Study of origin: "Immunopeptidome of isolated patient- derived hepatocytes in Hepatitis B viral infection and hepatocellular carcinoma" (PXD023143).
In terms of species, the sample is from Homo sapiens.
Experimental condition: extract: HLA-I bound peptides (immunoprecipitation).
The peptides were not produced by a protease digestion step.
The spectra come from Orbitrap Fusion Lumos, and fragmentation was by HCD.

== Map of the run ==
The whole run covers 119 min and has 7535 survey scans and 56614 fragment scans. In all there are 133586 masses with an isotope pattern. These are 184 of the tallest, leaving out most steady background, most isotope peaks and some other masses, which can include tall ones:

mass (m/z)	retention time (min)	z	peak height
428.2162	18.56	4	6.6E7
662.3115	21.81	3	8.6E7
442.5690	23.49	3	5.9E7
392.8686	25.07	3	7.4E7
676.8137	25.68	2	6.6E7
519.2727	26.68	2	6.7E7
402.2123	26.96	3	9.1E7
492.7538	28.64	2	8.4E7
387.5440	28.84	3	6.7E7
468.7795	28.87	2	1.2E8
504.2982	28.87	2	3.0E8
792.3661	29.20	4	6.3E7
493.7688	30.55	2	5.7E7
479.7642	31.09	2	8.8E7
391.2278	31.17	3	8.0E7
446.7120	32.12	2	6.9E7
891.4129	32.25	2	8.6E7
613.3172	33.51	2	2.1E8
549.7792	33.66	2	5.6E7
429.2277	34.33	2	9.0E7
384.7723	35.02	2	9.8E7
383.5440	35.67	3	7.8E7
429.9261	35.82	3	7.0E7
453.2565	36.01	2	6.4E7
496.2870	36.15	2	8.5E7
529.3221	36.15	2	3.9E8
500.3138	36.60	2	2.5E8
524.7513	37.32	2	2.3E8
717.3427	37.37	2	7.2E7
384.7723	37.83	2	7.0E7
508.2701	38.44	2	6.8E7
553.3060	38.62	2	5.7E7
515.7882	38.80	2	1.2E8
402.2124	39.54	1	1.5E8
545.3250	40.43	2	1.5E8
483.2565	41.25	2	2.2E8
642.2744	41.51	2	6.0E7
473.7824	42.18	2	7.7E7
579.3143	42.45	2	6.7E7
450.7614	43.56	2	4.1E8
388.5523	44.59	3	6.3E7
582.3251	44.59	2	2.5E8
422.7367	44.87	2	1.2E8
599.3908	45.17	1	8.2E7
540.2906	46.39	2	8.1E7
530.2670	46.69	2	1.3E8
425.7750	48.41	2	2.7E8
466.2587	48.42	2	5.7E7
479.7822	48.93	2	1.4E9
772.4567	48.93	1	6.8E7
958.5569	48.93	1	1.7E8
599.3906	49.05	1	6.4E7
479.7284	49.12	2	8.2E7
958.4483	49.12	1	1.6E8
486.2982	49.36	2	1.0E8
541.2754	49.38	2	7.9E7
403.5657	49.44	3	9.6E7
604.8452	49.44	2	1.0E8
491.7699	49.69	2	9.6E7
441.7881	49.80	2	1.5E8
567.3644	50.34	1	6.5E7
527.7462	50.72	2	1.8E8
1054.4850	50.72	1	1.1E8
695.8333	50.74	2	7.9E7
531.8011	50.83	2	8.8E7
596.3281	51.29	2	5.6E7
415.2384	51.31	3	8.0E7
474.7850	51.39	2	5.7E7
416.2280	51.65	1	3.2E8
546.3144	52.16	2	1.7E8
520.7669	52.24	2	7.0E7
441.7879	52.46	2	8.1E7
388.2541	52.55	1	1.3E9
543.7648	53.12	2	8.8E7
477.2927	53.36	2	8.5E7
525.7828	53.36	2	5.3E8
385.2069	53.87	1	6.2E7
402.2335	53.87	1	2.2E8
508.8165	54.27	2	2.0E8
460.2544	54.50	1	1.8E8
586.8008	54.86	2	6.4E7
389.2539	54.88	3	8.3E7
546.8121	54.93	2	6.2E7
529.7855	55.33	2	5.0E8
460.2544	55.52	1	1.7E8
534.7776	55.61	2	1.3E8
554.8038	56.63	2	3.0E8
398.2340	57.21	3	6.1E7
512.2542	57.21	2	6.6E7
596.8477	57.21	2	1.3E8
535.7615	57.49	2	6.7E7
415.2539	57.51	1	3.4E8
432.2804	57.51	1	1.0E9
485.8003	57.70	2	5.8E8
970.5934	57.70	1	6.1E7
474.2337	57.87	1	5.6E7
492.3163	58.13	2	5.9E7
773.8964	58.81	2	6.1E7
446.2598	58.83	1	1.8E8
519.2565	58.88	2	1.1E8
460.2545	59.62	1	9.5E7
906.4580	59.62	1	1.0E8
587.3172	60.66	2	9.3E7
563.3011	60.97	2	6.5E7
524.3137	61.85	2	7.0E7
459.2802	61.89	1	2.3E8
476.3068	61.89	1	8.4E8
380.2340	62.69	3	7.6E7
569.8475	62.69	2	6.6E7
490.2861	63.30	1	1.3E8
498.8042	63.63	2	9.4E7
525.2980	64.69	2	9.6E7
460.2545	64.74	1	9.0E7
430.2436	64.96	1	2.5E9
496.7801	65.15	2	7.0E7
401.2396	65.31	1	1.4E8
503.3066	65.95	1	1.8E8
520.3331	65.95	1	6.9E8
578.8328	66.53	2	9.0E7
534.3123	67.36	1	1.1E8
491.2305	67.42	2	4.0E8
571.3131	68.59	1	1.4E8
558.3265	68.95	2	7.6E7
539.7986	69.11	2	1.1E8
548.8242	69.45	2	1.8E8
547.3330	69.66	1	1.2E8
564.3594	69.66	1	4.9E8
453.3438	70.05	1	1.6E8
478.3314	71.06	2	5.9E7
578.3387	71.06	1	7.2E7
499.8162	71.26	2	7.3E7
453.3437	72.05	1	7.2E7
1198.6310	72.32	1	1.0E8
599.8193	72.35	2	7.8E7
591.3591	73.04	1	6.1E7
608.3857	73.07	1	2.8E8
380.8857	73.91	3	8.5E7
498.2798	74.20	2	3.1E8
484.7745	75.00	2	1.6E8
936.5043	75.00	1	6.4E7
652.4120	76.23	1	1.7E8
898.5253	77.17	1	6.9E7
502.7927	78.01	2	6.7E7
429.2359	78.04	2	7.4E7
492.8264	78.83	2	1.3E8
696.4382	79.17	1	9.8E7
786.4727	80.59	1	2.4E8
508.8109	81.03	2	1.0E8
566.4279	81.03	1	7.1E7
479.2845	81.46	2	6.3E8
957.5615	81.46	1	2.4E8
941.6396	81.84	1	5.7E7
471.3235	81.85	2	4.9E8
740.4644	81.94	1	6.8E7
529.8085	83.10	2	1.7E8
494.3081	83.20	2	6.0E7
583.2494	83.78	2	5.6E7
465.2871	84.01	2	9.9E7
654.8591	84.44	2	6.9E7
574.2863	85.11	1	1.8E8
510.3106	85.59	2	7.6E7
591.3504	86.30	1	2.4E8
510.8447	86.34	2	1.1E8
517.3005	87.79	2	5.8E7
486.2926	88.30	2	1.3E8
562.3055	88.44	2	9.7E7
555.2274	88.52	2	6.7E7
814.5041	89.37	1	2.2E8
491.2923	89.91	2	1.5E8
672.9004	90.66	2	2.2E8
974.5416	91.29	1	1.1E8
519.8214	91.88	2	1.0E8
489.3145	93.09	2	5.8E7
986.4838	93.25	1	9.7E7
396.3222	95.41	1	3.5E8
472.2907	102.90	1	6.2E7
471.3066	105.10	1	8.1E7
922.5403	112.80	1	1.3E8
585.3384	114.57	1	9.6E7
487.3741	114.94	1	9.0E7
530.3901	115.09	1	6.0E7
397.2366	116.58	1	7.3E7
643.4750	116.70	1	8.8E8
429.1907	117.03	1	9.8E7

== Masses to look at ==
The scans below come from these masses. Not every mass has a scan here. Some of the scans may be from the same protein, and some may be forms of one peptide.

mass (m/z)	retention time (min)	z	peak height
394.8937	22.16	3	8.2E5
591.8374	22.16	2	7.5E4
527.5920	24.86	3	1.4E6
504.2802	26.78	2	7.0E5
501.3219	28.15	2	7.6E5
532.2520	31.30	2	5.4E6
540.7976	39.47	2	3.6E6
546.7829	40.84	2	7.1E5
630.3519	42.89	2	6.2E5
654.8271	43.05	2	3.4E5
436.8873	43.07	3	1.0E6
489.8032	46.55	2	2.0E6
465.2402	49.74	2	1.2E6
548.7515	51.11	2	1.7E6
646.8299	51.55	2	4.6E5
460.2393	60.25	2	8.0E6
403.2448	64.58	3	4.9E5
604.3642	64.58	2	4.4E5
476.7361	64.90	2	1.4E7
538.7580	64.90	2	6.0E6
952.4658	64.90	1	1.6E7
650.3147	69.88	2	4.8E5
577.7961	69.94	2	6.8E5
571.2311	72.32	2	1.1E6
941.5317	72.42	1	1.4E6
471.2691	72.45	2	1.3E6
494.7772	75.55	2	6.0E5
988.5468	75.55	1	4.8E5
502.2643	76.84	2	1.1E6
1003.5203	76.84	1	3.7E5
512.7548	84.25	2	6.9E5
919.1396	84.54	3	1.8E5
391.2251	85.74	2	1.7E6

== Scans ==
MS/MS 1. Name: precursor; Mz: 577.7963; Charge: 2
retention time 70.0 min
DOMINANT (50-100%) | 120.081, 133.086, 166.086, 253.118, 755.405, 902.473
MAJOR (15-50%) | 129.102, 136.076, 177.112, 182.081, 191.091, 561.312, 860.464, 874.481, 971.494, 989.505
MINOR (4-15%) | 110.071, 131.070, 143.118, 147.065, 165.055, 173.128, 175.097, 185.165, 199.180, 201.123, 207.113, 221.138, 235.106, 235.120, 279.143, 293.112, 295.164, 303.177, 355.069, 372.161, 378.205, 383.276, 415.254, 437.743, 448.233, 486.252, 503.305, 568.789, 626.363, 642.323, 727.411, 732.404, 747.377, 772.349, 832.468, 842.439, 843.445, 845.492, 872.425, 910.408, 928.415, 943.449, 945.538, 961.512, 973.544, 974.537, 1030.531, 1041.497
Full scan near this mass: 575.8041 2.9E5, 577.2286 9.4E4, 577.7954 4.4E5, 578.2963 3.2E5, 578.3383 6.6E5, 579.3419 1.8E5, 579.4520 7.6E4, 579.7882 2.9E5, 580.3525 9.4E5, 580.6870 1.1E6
Explained peaks: y1 = 166.086, y2 = 253.118, y7 = 928.415, y8 = 1041.497, b3 = 383.276, b5 = 626.363, b6 = 755.405, b6²⁺ = 378.205, b7 = 902.473, b8 = 989.505, y2-H2O = 235.106, y7-H2O = 910.408, b8-H2O = 971.494, b8-H2O²⁺ = 486.252, a2 = 199.180, a6 = 727.411, a7 = 874.481, a8 = 961.512, parent-H2O²⁺ = 568.789, Imm-F = 120.081
Leading candidate: IIRENEFSF
ID confidence: 99%
Also possible: -

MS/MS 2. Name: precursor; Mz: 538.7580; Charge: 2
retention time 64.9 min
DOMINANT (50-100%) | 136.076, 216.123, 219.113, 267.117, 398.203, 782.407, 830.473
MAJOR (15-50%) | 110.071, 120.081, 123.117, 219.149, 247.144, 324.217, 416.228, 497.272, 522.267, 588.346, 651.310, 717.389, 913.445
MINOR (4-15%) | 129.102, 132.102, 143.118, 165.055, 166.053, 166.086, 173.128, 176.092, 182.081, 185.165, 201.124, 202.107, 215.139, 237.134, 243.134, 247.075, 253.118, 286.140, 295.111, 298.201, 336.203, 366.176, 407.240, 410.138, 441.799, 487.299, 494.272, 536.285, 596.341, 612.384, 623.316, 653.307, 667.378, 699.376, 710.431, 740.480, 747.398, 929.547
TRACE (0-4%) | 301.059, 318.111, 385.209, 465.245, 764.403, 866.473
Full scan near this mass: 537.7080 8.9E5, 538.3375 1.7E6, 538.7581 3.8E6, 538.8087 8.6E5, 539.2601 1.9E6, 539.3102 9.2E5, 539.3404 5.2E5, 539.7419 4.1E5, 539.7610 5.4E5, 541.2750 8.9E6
Explained peaks: y1 = 132.102, y3 = 398.203, y4 = 497.272, y5 = 596.341, y6 = 667.378, y7 = 782.407, y8 = 913.445, b2 = 295.111, b3 = 410.138, y2-H2O = 243.134, a2 = 267.117, internal DAV = 286.140, internal MDA = 318.111, internal VVH = 336.203, internal VHE = 366.176, internal DAVV = 385.209, internal AVVH = 407.240, internal VVHE = 465.245, Imm-H = 110.071, Imm-Y = 136.076
Leading candidate: YMDAVVHEI
ID confidence: 99%
Also possible: -
Probably co-isolated: FVIETARQL, 2+, precursor 538.81. Ions: b2 = 247.144, y4 = 487.299, y5 = 588.346, y6 = 717.389, y7 = 830.473, y8 = 929.547

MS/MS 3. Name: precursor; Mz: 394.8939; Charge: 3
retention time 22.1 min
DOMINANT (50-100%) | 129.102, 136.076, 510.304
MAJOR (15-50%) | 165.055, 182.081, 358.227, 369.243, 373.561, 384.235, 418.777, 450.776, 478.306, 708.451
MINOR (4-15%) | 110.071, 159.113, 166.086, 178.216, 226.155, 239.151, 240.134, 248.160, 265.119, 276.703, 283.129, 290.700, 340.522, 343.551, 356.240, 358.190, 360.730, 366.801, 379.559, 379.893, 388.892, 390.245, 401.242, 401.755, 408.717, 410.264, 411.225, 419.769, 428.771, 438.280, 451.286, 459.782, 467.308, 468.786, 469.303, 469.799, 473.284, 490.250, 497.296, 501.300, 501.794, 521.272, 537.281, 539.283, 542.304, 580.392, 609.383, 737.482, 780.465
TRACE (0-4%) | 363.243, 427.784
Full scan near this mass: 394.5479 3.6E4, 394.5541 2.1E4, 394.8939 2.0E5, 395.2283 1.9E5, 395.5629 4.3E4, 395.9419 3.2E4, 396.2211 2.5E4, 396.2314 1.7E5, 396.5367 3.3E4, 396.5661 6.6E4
Explained peaks: y1 = 182.081, y2 = 283.129, y3 = 411.225, y4 = 539.283, y6 = 780.465, y7²⁺ = 468.786, y8²⁺ = 542.304, b7²⁺ = 450.776, b8²⁺ = 501.300, y2-H2O = 265.119, y4-H2O = 521.272, y7-H2O²⁺ = 459.782, y8-CH4SO²⁺ = 510.304, b4-CH4SO = 467.308, b5-CH4SO = 580.392, b6-CH4SO = 708.451, parent-CH4SO³⁺ = 373.561, parent-H2O³⁺ = 388.892, Imm-Y = 136.076
Leading candidate: VM[+15.9949]RKLQKTY
ID confidence: 99%
Also possible: -

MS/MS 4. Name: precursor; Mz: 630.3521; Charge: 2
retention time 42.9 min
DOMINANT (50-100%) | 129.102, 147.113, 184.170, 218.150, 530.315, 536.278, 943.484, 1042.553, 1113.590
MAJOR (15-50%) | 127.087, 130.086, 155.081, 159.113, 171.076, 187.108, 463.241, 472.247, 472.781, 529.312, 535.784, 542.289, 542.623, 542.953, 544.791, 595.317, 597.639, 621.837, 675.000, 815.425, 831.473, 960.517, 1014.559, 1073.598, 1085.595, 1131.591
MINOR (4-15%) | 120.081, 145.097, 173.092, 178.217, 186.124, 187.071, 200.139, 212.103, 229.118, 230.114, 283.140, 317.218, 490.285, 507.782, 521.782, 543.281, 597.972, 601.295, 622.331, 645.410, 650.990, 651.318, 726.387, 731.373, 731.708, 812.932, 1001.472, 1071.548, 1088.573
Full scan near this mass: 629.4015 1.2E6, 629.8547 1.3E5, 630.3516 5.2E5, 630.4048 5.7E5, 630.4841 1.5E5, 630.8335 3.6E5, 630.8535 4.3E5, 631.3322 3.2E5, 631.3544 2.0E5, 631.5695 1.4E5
Explained peaks: y1 = 147.113, y2 = 218.150, y3 = 317.218, y8²⁺ = 472.781, y9 = 1073.598, b2 = 187.108, b5 = 601.295, b7 = 815.425, b8 = 943.484, b8²⁺ = 472.247, b9 = 1042.553, b9²⁺ = 521.782, b10 = 1113.590, y1-H2O = 129.102, y1-NH3 = 130.086, y2-H2O = 200.139, b8-H2O²⁺ = 463.241, a2 = 159.113, a9 = 1014.559, a10 = 1085.595, parent-NH3²⁺ = 621.837
Leading candidate: SVEERITQVAK
ID confidence: 99%
Also possible: -
Probably co-isolated: ATQEGEWKALK, 2+, precursor 630.83. Ions: b2 = 173.092, y5 = 645.410, y7 = 831.473, y8 = 960.517, b9 = 1001.472, y9 = 1088.573

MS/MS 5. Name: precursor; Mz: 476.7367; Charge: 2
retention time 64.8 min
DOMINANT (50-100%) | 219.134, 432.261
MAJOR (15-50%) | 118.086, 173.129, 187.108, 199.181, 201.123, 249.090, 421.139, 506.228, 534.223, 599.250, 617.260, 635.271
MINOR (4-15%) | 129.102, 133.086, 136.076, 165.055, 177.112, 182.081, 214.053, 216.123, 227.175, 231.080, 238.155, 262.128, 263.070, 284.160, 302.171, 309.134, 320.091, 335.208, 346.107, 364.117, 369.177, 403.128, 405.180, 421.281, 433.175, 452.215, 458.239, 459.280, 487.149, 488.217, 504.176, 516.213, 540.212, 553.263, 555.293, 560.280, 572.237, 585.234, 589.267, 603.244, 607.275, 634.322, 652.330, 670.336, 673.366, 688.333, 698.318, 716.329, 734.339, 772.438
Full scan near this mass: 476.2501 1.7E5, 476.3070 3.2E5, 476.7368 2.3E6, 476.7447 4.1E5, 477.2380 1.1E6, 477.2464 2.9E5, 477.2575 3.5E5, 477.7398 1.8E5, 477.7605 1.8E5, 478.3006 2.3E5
Explained peaks: y1 = 118.086, y2 = 219.134, b2 = 249.090, b3 = 364.117, b4 = 421.139, b5 = 534.223, b6 = 635.271, b7 = 734.339, y2-H2O = 201.123, b2-H2O = 231.080, b3-H2O = 346.107, b4-H2O = 403.128, b5-H2O = 516.213, b6-H2O = 617.260, b7-CH4SO = 670.336, b7-H2O = 716.329, a5 = 506.228, a6 = 607.275, internal M[+15.9949]D = 263.070, internal TVT-H2O = 284.160, internal TVT = 302.171, internal M[+15.9949]DG = 320.091, internal M[+15.9949]DGI = 433.175
Leading candidate: TM[+15.9949]DGITVTV
ID confidence: 99%
Also possible: -

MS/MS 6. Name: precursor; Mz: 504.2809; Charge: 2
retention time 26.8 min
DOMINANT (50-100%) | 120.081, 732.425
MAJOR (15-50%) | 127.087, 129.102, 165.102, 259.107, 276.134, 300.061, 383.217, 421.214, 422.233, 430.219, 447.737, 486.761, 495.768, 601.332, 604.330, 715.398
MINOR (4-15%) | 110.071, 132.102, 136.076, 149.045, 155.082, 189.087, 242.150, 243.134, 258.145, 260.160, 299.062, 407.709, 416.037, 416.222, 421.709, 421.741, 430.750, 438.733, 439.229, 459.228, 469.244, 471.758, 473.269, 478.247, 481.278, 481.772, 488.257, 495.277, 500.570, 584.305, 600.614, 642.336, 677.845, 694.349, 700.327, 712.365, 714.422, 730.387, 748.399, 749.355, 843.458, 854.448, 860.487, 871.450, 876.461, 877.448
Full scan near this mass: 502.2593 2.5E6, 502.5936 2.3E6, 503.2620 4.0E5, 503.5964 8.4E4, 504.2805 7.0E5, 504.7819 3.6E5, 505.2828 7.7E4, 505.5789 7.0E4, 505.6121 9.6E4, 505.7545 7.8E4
Explained peaks: y1 = 132.102, y2 = 260.160, y5 = 604.330, y6 = 732.425, y7 = 860.487, y7²⁺ = 430.750, b2 = 276.134, b6 = 748.399, b7 = 876.461, b7²⁺ = 438.733, y2-H2O = 242.150, y2-NH3 = 243.134, y6-NH3 = 715.398, y7-NH3 = 843.458, y7-H2O²⁺ = 421.741, y7-NH3²⁺ = 422.233, b2-NH3 = 259.107, b6-H2O = 730.387, b7-NH3²⁺ = 430.219, parent-H2O²⁺ = 495.277, parent-NH3²⁺ = 495.768, internal KKSE = 473.269, Imm-F = 120.081
Leading candidate: FQKKSEQL
ID confidence: 99%
Also possible: -

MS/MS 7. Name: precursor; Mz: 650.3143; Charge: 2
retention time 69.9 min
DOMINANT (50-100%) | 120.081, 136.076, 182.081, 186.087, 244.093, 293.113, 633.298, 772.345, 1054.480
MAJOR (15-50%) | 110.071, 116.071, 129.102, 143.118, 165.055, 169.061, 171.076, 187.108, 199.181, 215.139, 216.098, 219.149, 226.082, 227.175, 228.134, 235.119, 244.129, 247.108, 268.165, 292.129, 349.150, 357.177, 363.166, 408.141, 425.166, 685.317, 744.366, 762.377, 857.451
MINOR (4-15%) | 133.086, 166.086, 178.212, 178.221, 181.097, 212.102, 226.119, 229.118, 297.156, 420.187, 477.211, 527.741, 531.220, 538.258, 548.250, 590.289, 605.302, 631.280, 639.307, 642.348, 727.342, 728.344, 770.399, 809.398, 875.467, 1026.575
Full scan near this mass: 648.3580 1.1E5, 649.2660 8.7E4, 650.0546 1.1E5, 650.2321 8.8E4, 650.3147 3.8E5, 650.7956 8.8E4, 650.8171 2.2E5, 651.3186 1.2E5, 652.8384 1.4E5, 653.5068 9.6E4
Explained peaks: y1 = 182.081, y3 = 425.166, y4 = 538.258, b2 = 186.087, b3 = 349.150, b4 = 477.211, b5 = 548.250, b7 = 762.377, b8 = 875.467, y2-H2O = 293.113, y3-NH3 = 408.141, b2-NH3 = 169.061, b5-NH3 = 531.220, b6-H2O = 631.280, b7-H2O = 744.366, b8-H2O = 857.451, internal INE = 357.177, internal YQA = 363.166, internal QYQ = 420.187, Imm-Y = 136.076
Leading candidate: GQYQATLINEY
ID confidence: 99%
Also possible: -

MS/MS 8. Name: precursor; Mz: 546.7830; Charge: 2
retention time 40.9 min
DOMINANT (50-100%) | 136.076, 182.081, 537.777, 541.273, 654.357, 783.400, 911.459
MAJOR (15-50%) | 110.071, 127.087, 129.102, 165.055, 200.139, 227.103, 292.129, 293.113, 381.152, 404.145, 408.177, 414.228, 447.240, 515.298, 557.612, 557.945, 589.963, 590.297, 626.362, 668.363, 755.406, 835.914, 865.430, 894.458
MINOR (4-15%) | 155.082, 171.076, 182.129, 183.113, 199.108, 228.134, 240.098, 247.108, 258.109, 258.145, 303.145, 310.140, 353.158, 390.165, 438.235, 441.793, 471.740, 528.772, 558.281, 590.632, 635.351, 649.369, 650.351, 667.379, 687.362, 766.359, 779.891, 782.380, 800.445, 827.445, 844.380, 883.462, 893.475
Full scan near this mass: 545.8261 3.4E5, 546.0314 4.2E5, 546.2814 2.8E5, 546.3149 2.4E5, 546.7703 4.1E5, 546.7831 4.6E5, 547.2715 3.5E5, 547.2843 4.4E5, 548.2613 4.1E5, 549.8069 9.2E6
Explained peaks: y1 = 182.081, y3 = 408.177, y6 = 766.359, y7 = 865.430, b2 = 228.134, y2-H2O = 293.113, y3-H2O = 390.165, b6-H2O = 667.379, b6-NH3 = 668.363, b8-H2O = 893.475, b8-NH3 = 894.458, b8-H2O²⁺ = 447.240, a2 = 200.139, parent-H2O²⁺ = 537.777, Imm-Y = 136.076
Leading candidate: QVVKETPEY
ID confidence: 99%
Also possible: -

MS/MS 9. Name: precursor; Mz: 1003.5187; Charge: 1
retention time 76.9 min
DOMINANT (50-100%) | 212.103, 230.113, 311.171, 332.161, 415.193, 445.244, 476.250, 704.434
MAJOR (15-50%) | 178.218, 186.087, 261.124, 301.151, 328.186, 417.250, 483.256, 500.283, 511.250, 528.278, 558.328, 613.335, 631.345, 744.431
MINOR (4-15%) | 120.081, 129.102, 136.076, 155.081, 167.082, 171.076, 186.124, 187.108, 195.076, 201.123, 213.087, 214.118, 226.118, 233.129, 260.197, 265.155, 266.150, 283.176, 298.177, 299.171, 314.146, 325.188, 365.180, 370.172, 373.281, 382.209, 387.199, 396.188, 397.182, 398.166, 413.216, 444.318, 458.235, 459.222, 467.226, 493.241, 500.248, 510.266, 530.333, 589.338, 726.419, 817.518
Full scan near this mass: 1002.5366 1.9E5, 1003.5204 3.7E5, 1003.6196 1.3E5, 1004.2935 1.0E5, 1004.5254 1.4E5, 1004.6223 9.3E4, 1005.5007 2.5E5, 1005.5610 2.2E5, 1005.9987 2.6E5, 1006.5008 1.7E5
Explained peaks: y2 = 265.155, y4 = 476.250, y5 = 589.338, b2 = 230.113, b3 = 301.151, b4 = 415.193, b5 = 528.278, y4-NH3 = 459.222, b4-H2O = 397.182, b4-NH3 = 398.166, b5-H2O = 510.266, b5-NH3 = 511.250, a4 = 387.199, a5 = 500.283, internal ANI = 299.171, internal PNV = 311.171, internal QAN = 314.146, internal NIP = 325.188, Imm-F = 120.081
Leading candidate: TQANIPNVF
ID confidence: 99%
Also possible: -

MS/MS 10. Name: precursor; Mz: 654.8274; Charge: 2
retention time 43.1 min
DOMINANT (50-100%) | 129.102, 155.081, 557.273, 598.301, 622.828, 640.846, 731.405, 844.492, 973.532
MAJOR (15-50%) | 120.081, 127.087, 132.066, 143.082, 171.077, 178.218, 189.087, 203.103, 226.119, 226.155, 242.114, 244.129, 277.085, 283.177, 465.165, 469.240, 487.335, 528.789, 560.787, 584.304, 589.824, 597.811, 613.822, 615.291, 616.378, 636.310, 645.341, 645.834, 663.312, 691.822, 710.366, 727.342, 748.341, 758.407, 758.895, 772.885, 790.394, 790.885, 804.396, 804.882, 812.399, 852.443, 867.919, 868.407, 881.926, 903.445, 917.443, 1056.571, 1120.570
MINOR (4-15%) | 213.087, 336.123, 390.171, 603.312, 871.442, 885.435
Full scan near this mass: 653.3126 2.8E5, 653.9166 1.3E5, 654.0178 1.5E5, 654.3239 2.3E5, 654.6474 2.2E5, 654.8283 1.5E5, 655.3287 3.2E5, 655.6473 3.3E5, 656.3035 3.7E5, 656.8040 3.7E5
Explained peaks: y4 = 487.335, y5 = 616.378, y6 = 731.405, y7 = 844.492, y8 = 973.532, y9 = 1120.570, y9²⁺ = 560.787, b2 = 189.087, b3 = 336.123, b4 = 465.165, y1-H2O = 129.102, y9-CH4SO = 1056.571, y9-CH4SO²⁺ = 528.789, b2-H2O = 171.077, parent-CH4SO²⁺ = 622.828, internal M[+15.9949]EL = 390.171
Leading candidate: STM[+15.9949]ELDEALRK
ID confidence: 99%
Also possible: -

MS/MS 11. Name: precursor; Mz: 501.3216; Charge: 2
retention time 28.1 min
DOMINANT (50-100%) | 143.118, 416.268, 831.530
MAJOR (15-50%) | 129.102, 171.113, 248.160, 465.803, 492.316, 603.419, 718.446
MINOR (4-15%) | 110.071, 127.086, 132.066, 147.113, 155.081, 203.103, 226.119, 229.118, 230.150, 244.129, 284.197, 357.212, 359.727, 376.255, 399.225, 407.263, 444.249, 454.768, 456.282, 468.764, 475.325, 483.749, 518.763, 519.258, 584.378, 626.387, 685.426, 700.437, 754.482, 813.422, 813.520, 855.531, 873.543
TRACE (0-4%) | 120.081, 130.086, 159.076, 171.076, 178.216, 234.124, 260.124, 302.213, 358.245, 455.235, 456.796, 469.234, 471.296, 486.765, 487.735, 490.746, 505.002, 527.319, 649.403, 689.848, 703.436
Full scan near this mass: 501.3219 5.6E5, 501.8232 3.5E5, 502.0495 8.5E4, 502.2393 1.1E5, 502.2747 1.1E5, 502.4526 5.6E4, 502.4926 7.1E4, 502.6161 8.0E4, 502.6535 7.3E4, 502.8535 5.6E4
Explained peaks: y1 = 147.113, y2 = 248.160, y3 = 376.255, y4 = 475.325, y5 = 603.419, y5²⁺ = 302.213, y6 = 718.446, y6²⁺ = 359.727, y7 = 831.530, y7²⁺ = 416.268, y8²⁺ = 465.803, b2 = 171.113, b3 = 284.197, b4 = 399.225, b5 = 527.319, b6 = 626.387, b7 = 754.482, b8 = 855.531, y1-H2O = 129.102, y1-NH3 = 130.086, y2-H2O = 230.150, y3-H2O = 358.245, y6-H2O = 700.437, y7-H2O = 813.520, y7-H2O²⁺ = 407.263, y8-H2O²⁺ = 456.796, a2 = 143.118, parent-H2O²⁺ = 492.316, internal LD = 229.118, internal DK = 244.129, internal LDK = 357.212, internal VLDK = 456.282, internal DKVK = 471.296
Leading candidate: AVLDKVKTK
ID confidence: 99%
Also possible: -

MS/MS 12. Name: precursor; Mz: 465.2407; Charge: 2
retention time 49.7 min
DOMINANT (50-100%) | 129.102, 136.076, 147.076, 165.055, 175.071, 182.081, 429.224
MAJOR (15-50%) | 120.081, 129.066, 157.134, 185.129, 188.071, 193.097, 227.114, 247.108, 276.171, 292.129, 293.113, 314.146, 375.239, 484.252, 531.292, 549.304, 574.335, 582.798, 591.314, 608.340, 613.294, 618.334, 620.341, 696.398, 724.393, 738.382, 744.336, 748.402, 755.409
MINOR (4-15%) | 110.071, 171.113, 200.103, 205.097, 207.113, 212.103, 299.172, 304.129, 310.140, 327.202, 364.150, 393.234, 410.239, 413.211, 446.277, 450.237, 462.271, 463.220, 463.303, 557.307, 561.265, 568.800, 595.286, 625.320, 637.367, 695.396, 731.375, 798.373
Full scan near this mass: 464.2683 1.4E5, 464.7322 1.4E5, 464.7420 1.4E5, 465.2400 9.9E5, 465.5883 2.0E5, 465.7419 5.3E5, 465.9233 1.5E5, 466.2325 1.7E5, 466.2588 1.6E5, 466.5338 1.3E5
Explained peaks: y1 = 182.081, y2 = 310.140, y5 = 608.340, y6 = 755.409, b2 = 175.071, b4 = 450.237, b5 = 549.304, b6 = 620.341, b7 = 748.402, y2-H2O = 292.129, y2-NH3 = 293.113, y3-NH3 = 364.150, y4-NH3 = 463.220, y5-NH3 = 591.314, y6-NH3 = 738.382, y7-NH3²⁺ = 413.211, b3-H2O = 304.129, b5-H2O = 531.292, b7-NH3 = 731.375, a2 = 147.076, internal VA = 171.113, internal AQ = 200.103, internal FK = 276.171, internal VAQ = 299.172, internal FKV = 375.239, internal FKVA = 446.277, internal SFKV = 462.271, Imm-F = 120.081, Imm-Y = 136.076
Leading candidate: SSFKVAQY
ID confidence: 99%
Also possible: -

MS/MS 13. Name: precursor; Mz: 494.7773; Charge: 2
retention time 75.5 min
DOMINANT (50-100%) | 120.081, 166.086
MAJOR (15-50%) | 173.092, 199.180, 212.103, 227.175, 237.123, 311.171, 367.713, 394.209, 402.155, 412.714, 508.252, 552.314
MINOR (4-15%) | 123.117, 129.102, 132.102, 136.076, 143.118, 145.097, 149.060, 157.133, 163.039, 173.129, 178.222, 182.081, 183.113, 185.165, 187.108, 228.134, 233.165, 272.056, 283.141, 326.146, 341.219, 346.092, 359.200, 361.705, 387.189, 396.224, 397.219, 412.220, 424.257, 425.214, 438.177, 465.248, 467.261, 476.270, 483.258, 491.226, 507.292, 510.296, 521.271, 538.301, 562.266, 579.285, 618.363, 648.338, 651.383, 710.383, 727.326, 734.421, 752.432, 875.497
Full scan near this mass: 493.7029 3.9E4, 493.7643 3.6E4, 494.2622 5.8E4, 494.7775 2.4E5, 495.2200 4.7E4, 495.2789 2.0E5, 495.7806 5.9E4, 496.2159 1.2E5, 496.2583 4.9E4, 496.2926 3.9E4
Explained peaks: y1 = 166.086, y2 = 237.123, y6 = 648.338, b2 = 227.175, b3 = 341.219, b5 = 552.314, b6 = 651.383, b7 = 752.432, b7-H2O = 734.421, a2 = 199.180, internal TA-CO = 145.097, internal TA = 173.092, internal NP = 212.103, internal IN = 228.134, internal PNV = 311.171, internal NPN = 326.146, internal PNVT = 412.220, internal NPNV = 425.214, internal PNVTA = 483.258, Imm-F = 120.081
Leading candidate: IINPNVTAF
ID confidence: 99%
Also possible: -

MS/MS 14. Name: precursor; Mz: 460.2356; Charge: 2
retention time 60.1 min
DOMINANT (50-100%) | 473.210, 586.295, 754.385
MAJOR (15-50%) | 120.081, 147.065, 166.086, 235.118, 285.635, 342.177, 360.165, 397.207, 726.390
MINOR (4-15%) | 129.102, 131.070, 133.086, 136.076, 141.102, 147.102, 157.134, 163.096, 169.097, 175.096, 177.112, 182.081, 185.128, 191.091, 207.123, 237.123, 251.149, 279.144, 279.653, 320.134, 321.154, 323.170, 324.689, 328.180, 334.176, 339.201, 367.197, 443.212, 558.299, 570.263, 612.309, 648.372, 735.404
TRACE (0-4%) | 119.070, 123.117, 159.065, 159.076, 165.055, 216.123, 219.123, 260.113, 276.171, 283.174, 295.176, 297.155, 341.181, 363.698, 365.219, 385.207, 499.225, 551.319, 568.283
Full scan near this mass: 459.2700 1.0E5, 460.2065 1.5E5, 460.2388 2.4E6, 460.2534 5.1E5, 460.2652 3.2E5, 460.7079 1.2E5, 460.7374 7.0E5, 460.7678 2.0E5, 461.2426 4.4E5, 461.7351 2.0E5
Explained peaks: y1 = 166.086, y2 = 237.123, y3 = 334.176, b5 = 473.210, b6 = 586.295, b7²⁺ = 342.177, b8 = 754.385, b6-H2O = 568.283, a6 = 558.299, a8 = 726.390, internal PA-CO = 141.102, internal PA = 169.097, internal DLPA = 397.207, Imm-F = 120.081
Leading candidate: SGRGDLPAF
ID confidence: 99%
Also possible: -

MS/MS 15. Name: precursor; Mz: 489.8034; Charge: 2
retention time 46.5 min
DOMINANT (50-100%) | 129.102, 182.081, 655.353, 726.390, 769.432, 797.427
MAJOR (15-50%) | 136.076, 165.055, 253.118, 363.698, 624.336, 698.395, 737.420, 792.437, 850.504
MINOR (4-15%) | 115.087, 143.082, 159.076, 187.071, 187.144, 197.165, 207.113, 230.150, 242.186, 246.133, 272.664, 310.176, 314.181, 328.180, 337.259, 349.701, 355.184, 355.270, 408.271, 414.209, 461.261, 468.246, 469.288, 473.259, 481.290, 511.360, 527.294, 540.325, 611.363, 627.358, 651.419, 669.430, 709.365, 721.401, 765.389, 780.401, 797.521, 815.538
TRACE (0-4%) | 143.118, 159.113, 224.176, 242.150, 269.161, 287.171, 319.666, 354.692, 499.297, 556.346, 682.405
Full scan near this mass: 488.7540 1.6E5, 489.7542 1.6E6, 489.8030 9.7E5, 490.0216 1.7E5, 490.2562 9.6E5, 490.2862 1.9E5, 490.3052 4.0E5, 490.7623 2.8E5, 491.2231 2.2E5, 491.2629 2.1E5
Explained peaks: y1 = 182.081, y2 = 310.176, y4 = 468.246, y6 = 624.336, y7 = 737.420, y8 = 850.504, b2 = 242.186, b3 = 355.270, b5 = 511.360, b7 = 669.430, b8 = 797.521, b2-H2O = 224.176, b3-H2O = 337.259, b7-H2O = 651.419, parent-NH3²⁺ = 481.290, internal GTK-H2O = 269.161, internal GTK = 287.171, Imm-Y = 136.076
Leading candidate: KLLGVGTKY
ID confidence: 99%
Also possible: -
Probably co-isolated: DAARLQAAY, 2+, precursor 489.75. Ions: b2 = 187.071, y2 = 253.118, b4 = 414.209, b5 = 527.294, b6 = 655.353, y6 = 721.401, b7 = 726.390, y7 = 792.437, b8 = 797.427

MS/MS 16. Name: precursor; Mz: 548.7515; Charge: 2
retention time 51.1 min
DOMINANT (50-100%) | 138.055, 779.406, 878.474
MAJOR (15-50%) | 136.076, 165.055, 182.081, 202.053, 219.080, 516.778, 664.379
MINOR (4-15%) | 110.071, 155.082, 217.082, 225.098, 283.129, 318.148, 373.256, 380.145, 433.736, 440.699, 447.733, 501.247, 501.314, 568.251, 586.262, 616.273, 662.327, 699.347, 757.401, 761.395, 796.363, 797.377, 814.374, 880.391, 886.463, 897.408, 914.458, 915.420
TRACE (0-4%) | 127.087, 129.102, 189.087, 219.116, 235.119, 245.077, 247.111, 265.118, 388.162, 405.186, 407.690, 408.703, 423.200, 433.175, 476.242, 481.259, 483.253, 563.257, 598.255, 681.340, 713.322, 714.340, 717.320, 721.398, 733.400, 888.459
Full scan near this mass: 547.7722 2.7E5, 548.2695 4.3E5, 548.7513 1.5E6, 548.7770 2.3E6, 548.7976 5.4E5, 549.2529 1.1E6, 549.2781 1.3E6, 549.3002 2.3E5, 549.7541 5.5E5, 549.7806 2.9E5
Explained peaks: y1 = 182.081, y2 = 283.129, b4 = 423.200, b5 = 586.262, b6 = 699.347, b7 = 814.374, b7²⁺ = 407.690, b8 = 915.420, y2-H2O = 265.118, y3-H2O = 380.145, y7-H2O = 880.391, y7-H2O²⁺ = 440.699, b4-H2O = 405.186, b5-H2O = 568.251, b6-H2O = 681.340, b7-H2O = 796.363, b8-H2O = 897.408, internal HSY = 388.162, internal HSYI = 501.247, internal PHSYID = 713.322, Imm-H = 110.071, Imm-Y = 136.076
Leading candidate: TPHSYIDTY
ID confidence: 99%
Also possible: -
Probably co-isolated: AM[+15.9949]VDYQRVV, 2+, precursor 548.78. Ions: b2 = 219.080, b3 = 318.148, y3 = 373.256, b4 = 433.175, y4 = 501.314, y5 = 664.379, y6 = 779.406, y7 = 878.474

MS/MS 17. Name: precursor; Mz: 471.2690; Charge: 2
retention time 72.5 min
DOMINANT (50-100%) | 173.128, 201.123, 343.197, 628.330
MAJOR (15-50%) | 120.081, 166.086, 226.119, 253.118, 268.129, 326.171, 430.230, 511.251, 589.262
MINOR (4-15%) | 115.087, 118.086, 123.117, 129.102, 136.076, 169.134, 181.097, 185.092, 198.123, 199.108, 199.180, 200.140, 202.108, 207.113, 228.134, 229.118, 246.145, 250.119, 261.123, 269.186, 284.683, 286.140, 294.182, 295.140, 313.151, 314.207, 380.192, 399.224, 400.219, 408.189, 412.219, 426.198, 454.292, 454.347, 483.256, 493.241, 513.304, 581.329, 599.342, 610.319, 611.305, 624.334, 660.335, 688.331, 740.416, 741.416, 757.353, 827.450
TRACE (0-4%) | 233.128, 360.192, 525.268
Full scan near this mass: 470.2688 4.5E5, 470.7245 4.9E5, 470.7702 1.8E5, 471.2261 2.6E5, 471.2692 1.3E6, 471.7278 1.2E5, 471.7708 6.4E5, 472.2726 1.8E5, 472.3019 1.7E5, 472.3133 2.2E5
Explained peaks: y1 = 118.086, y2 = 246.145, y3 = 343.197, y4 = 430.230, y6 = 628.330, y7 = 741.416, b2 = 201.123, b3 = 314.207, b6 = 599.342, y2-H2O = 228.134, y2-NH3 = 229.118, y3-NH3 = 326.171, y4-H2O = 412.219, y6-H2O = 610.319, y6-NH3 = 611.305, b6-H2O = 581.329, a2 = 173.128, internal PT-H2O = 181.097, internal SP = 185.092, internal PQ-CO = 198.123, internal PT = 199.108, internal PQ = 226.119, internal PTS-H2O = 268.129, internal PTS = 286.140, internal SPQ-H2O = 295.140, internal SPQ = 313.151, internal IPTS = 399.224, internal PTSPQ = 511.251
Leading candidate: SLIPTSPQV
ID confidence: 99%
Also possible: -

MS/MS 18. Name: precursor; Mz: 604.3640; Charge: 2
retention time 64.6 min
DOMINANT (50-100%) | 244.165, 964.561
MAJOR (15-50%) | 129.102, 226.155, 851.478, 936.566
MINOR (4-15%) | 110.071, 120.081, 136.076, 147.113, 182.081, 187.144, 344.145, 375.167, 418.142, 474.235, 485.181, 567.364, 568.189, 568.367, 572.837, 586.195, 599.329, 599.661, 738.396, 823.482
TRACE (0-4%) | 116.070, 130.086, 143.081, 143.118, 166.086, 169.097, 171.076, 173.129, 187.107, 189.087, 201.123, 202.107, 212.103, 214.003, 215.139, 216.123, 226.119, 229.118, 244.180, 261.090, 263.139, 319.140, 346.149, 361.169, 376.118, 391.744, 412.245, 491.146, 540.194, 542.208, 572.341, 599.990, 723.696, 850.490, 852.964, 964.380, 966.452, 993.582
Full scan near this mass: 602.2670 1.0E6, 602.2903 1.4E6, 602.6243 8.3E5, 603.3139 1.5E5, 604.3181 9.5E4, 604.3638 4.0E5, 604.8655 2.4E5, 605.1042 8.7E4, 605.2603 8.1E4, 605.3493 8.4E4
Explained peaks: y1 = 147.113, y2 = 244.165, y8 = 993.582, b2 = 215.139, b6 = 738.396, b7 = 851.478, b8 = 964.561, y1-H2O = 129.102, y1-NH3 = 130.086, y2-H2O = 226.155, a2 = 187.144, a7 = 823.482, a8 = 936.566, Imm-F = 120.081, Imm-Y = 136.076
Leading candidate: TIFRGYLIPK
ID confidence: 99%
Also possible: -

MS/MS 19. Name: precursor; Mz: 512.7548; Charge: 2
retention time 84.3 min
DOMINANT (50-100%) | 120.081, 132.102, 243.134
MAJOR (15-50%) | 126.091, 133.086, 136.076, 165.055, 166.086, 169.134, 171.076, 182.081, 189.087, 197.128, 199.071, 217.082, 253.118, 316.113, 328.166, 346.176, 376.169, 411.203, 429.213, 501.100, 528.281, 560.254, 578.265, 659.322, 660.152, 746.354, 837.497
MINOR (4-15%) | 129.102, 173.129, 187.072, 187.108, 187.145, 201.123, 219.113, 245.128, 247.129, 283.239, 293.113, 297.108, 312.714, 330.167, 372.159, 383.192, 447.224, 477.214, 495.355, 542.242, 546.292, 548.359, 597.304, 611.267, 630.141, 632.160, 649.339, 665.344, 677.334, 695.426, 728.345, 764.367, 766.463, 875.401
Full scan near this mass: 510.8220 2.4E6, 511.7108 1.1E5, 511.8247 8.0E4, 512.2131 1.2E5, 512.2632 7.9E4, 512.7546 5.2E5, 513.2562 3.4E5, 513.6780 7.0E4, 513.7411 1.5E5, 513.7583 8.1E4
Explained peaks: y1 = 132.102, y6 = 649.339, b3 = 376.169, b4 = 477.214, b5 = 578.265, b6 = 677.334, b7 = 764.367, y2-H2O = 243.134, y3-H2O = 330.167, b5-H2O = 560.254, b6-H2O = 659.322, b7-H2O = 746.354, b8-H2O = 875.401, internal PFT-H2O = 328.166, internal PFT = 346.176, internal PFTT = 447.224, internal PFTTV = 546.292, Imm-F = 120.081
Leading candidate: MPFTTVSEL
ID confidence: 99%
Also possible: -
Probably co-isolated: STAAFFLLR, 2+, precursor 513.29. Ions: b2 = 189.087, y4 = 548.359, y5 = 695.426, y6 = 766.463, y7 = 837.497

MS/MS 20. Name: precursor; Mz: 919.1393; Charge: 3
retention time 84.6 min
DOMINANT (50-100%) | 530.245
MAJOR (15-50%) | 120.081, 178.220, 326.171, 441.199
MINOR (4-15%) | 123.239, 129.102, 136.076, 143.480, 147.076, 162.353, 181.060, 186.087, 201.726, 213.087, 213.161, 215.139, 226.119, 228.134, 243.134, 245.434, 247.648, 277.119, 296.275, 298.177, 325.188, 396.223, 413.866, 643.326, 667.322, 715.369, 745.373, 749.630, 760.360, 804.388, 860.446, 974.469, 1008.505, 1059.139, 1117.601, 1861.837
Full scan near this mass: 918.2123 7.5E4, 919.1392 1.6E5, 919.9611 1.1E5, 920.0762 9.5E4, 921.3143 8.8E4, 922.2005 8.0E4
Explained peaks: none
Leading candidate: unassigned

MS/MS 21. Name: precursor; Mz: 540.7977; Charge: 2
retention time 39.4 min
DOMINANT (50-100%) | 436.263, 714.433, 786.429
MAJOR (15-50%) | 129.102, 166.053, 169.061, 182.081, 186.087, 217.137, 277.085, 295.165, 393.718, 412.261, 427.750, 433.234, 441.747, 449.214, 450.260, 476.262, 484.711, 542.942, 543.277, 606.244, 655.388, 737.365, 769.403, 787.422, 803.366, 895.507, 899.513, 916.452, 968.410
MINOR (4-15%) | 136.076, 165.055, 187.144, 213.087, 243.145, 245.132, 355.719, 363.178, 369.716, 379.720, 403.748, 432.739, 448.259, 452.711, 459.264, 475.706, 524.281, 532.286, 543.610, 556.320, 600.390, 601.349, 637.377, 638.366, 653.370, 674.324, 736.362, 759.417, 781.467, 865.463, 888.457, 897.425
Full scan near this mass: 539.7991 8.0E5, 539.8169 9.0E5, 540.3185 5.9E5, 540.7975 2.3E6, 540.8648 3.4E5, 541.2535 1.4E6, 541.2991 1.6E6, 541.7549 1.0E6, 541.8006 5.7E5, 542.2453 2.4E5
Explained peaks: y1 = 182.081, y2 = 295.165, y5 = 653.370, y6 = 781.467, y7 = 895.507, y7²⁺ = 448.259, b2 = 186.087, b5 = 556.320, b6 = 655.388, b7 = 786.429, b7²⁺ = 393.718, b8 = 899.513, b8²⁺ = 450.260, b2-NH3 = 169.061, b6-H2O = 637.377, b6-NH3 = 638.366, b7-NH3 = 769.403, b8-NH3²⁺ = 441.747, parent-NH3²⁺ = 532.286, Imm-Y = 136.076
Leading candidate: GQNKKVMIY
ID confidence: 99%
Also possible: -
Probably co-isolated: LPQHPDVEM[+15.9949], 2+, precursor 541.25. Ions: y1 = 166.053, b4 = 476.262, y5 = 606.244, b8 = 916.452, y8 = 968.410

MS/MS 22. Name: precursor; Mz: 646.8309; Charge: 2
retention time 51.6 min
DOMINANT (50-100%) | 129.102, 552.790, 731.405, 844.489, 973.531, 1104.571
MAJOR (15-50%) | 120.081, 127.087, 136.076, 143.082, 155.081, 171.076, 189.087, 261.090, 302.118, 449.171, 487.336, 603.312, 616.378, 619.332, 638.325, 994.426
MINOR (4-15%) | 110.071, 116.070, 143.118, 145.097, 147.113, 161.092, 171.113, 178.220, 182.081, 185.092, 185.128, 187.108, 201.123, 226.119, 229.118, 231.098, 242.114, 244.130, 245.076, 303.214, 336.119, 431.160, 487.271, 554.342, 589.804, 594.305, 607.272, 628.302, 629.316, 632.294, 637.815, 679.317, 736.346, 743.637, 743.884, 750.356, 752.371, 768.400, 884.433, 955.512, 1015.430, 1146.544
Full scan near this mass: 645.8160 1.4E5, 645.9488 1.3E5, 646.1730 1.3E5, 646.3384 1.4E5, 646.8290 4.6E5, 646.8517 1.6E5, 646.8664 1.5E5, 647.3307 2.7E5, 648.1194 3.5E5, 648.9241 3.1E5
Against scan 10, the neutral mass is about 15.99 Da lighter. Shared peaks include scan 10's b2, y4, y5, y6, y7 and y8. Moved by the same mass, divided by the ion's charge: scan 10's b4 to 449.171, y9 to 1104.571, y9²⁺ to 552.790.
Explained peaks: y1 = 147.113, y2 = 303.214, y4 = 487.336, y5 = 616.378, y6 = 731.405, y7 = 844.489, y8 = 973.531, y8²⁺ = 487.271, y9 = 1104.571, y9²⁺ = 552.790, y10²⁺ = 603.312, b2 = 189.087, b4 = 449.171, b10 = 1146.544, y1-H2O = 129.102, y10-H2O²⁺ = 594.305, b2-H2O = 171.076, b3-H2O = 302.118, b4-H2O = 431.160, a2 = 161.092, internal AL = 185.128, internal LD-CO = 201.123, internal LD = 229.118, internal DE = 245.076, internal ME = 261.090
Leading candidate: STMELDEALRK
ID confidence: 99%
Also possible: -

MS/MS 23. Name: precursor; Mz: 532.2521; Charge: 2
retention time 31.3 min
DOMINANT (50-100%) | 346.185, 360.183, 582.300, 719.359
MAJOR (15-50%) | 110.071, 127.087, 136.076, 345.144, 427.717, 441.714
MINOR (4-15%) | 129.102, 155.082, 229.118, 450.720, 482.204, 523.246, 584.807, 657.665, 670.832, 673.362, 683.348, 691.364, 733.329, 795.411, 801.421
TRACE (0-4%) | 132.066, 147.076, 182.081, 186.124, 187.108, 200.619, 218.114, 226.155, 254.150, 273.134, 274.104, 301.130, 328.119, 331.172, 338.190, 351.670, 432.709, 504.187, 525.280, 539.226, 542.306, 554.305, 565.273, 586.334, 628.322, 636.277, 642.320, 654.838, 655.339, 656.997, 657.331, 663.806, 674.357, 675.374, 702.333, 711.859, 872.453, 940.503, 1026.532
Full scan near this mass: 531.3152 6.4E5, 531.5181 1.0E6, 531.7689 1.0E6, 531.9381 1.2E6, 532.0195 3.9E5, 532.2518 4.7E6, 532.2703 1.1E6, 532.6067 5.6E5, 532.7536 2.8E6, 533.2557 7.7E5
Explained peaks: y1 = 182.081, y2 = 345.144, y3 = 482.204, y4 = 539.226, y5 = 636.277, y6 = 733.329, b3 = 331.172, b5 = 525.280, b6 = 582.300, b7 = 719.359, b7²⁺ = 360.183, b8²⁺ = 441.714, b6-NH3 = 565.273, b7-NH3 = 702.333, b7-NH3²⁺ = 351.670, b8-H2O²⁺ = 432.709, a6 = 554.305, a7 = 691.364, parent-H2O²⁺ = 523.246, internal PG-CO = 127.087, internal PG = 155.082, internal HY-CO = 273.134, internal HY = 301.130, Imm-H = 110.071, Imm-Y = 136.076
Leading candidate: RSSPPGHYY
ID confidence: 99%
Also possible: -

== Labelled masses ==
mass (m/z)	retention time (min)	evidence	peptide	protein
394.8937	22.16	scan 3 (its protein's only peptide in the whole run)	VM[+15.9949]RKLQKTY	PTPA (rests on one peptide)
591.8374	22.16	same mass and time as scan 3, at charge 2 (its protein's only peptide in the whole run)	VM[+15.9949]RKLQKTY	PTPA (rests on one peptide)
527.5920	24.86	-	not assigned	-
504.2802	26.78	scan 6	FQKKSEQL	GBP4
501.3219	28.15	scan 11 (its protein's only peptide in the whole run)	AVLDKVKTK	PIK3CB (rests on one peptide)
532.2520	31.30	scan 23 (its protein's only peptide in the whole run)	RSSPPGHYY	OCIAD1 (rests on one peptide)
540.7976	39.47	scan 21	GQNKKVMIY	CHD4 (or a close relative)
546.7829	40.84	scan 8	QVVKETPEY	RNF20
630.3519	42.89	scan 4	SVEERITQVAK	CHD4 (or a close relative)
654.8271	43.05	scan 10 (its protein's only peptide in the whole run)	STM[+15.9949]ELDEALRK	IQSEC1 (rests on one peptide)
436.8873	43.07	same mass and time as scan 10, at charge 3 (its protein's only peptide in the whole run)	STM[+15.9949]ELDEALRK	IQSEC1 (rests on one peptide)
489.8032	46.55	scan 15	KLLGVGTKY	GBP4
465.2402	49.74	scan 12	SSFKVAQY	CHD4 (or a close relative)
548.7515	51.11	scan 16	TPHSYIDTY	BACE2
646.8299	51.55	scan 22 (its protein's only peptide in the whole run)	STMELDEALRK	IQSEC1 (rests on one peptide)
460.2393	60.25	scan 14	SGRGDLPAF	CYP2E1
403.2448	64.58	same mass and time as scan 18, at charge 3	TIFRGYLIPK	CYP2E1
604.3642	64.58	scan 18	TIFRGYLIPK	CYP2E1
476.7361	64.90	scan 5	TM[+15.9949]DGITVTV	CYP2E1
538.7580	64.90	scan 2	YMDAVVHEI	CYP2E1
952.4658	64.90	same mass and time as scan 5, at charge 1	TM[+15.9949]DGITVTV	CYP2E1
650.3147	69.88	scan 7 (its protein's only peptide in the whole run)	GQYQATLINEY	CHERP (rests on one peptide)
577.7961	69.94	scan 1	IIRENEFSF	CHD4 (or a close relative)
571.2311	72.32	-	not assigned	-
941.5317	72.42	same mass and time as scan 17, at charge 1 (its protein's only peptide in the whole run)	SLIPTSPQV	SAMD4B (rests on one peptide)
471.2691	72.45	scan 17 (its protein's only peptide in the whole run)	SLIPTSPQV	SAMD4B (rests on one peptide)
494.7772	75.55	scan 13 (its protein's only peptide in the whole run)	IINPNVTAF	ADSS2 (rests on one peptide)
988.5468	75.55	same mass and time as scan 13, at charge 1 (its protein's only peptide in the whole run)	IINPNVTAF	ADSS2 (rests on one peptide)
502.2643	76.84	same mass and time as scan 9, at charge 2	TQANIPNVF	BACE2
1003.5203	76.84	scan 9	TQANIPNVF	BACE2
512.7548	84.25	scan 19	MPFTTVSEL	MED24
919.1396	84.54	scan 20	not assigned	-
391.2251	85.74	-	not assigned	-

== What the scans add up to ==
- Scans 1, 4, 12 and 21: 4 peptides of Chromodomain-helicase-DNA-binding protein 4 (CHD4, Q14839). These scans cover residues 815-823, 1164-1172, 1179-1189 and 1278-1285 of its 1912 residues. Each could also come from a close relative.
- Scans 2, 5, 14 and 18: 4 peptides of Cytochrome P450 2E1 (CYP2E1, P05181). These scans cover residues 98-106, 285-293, 349-357 and 376-385 of its 493 residues.
- Scans 6 and 15: 2 peptides of Guanylate-binding protein 4 (GBP4, Q96PP9). These scans cover residues 579-586 and 627-635 of its 640 residues.
- Scans 9 and 16: 2 peptides of Beta-secretase 2 (BACE2, Q9Y5Z0). These scans cover residues 121-129 and 220-228 of its 518 residues.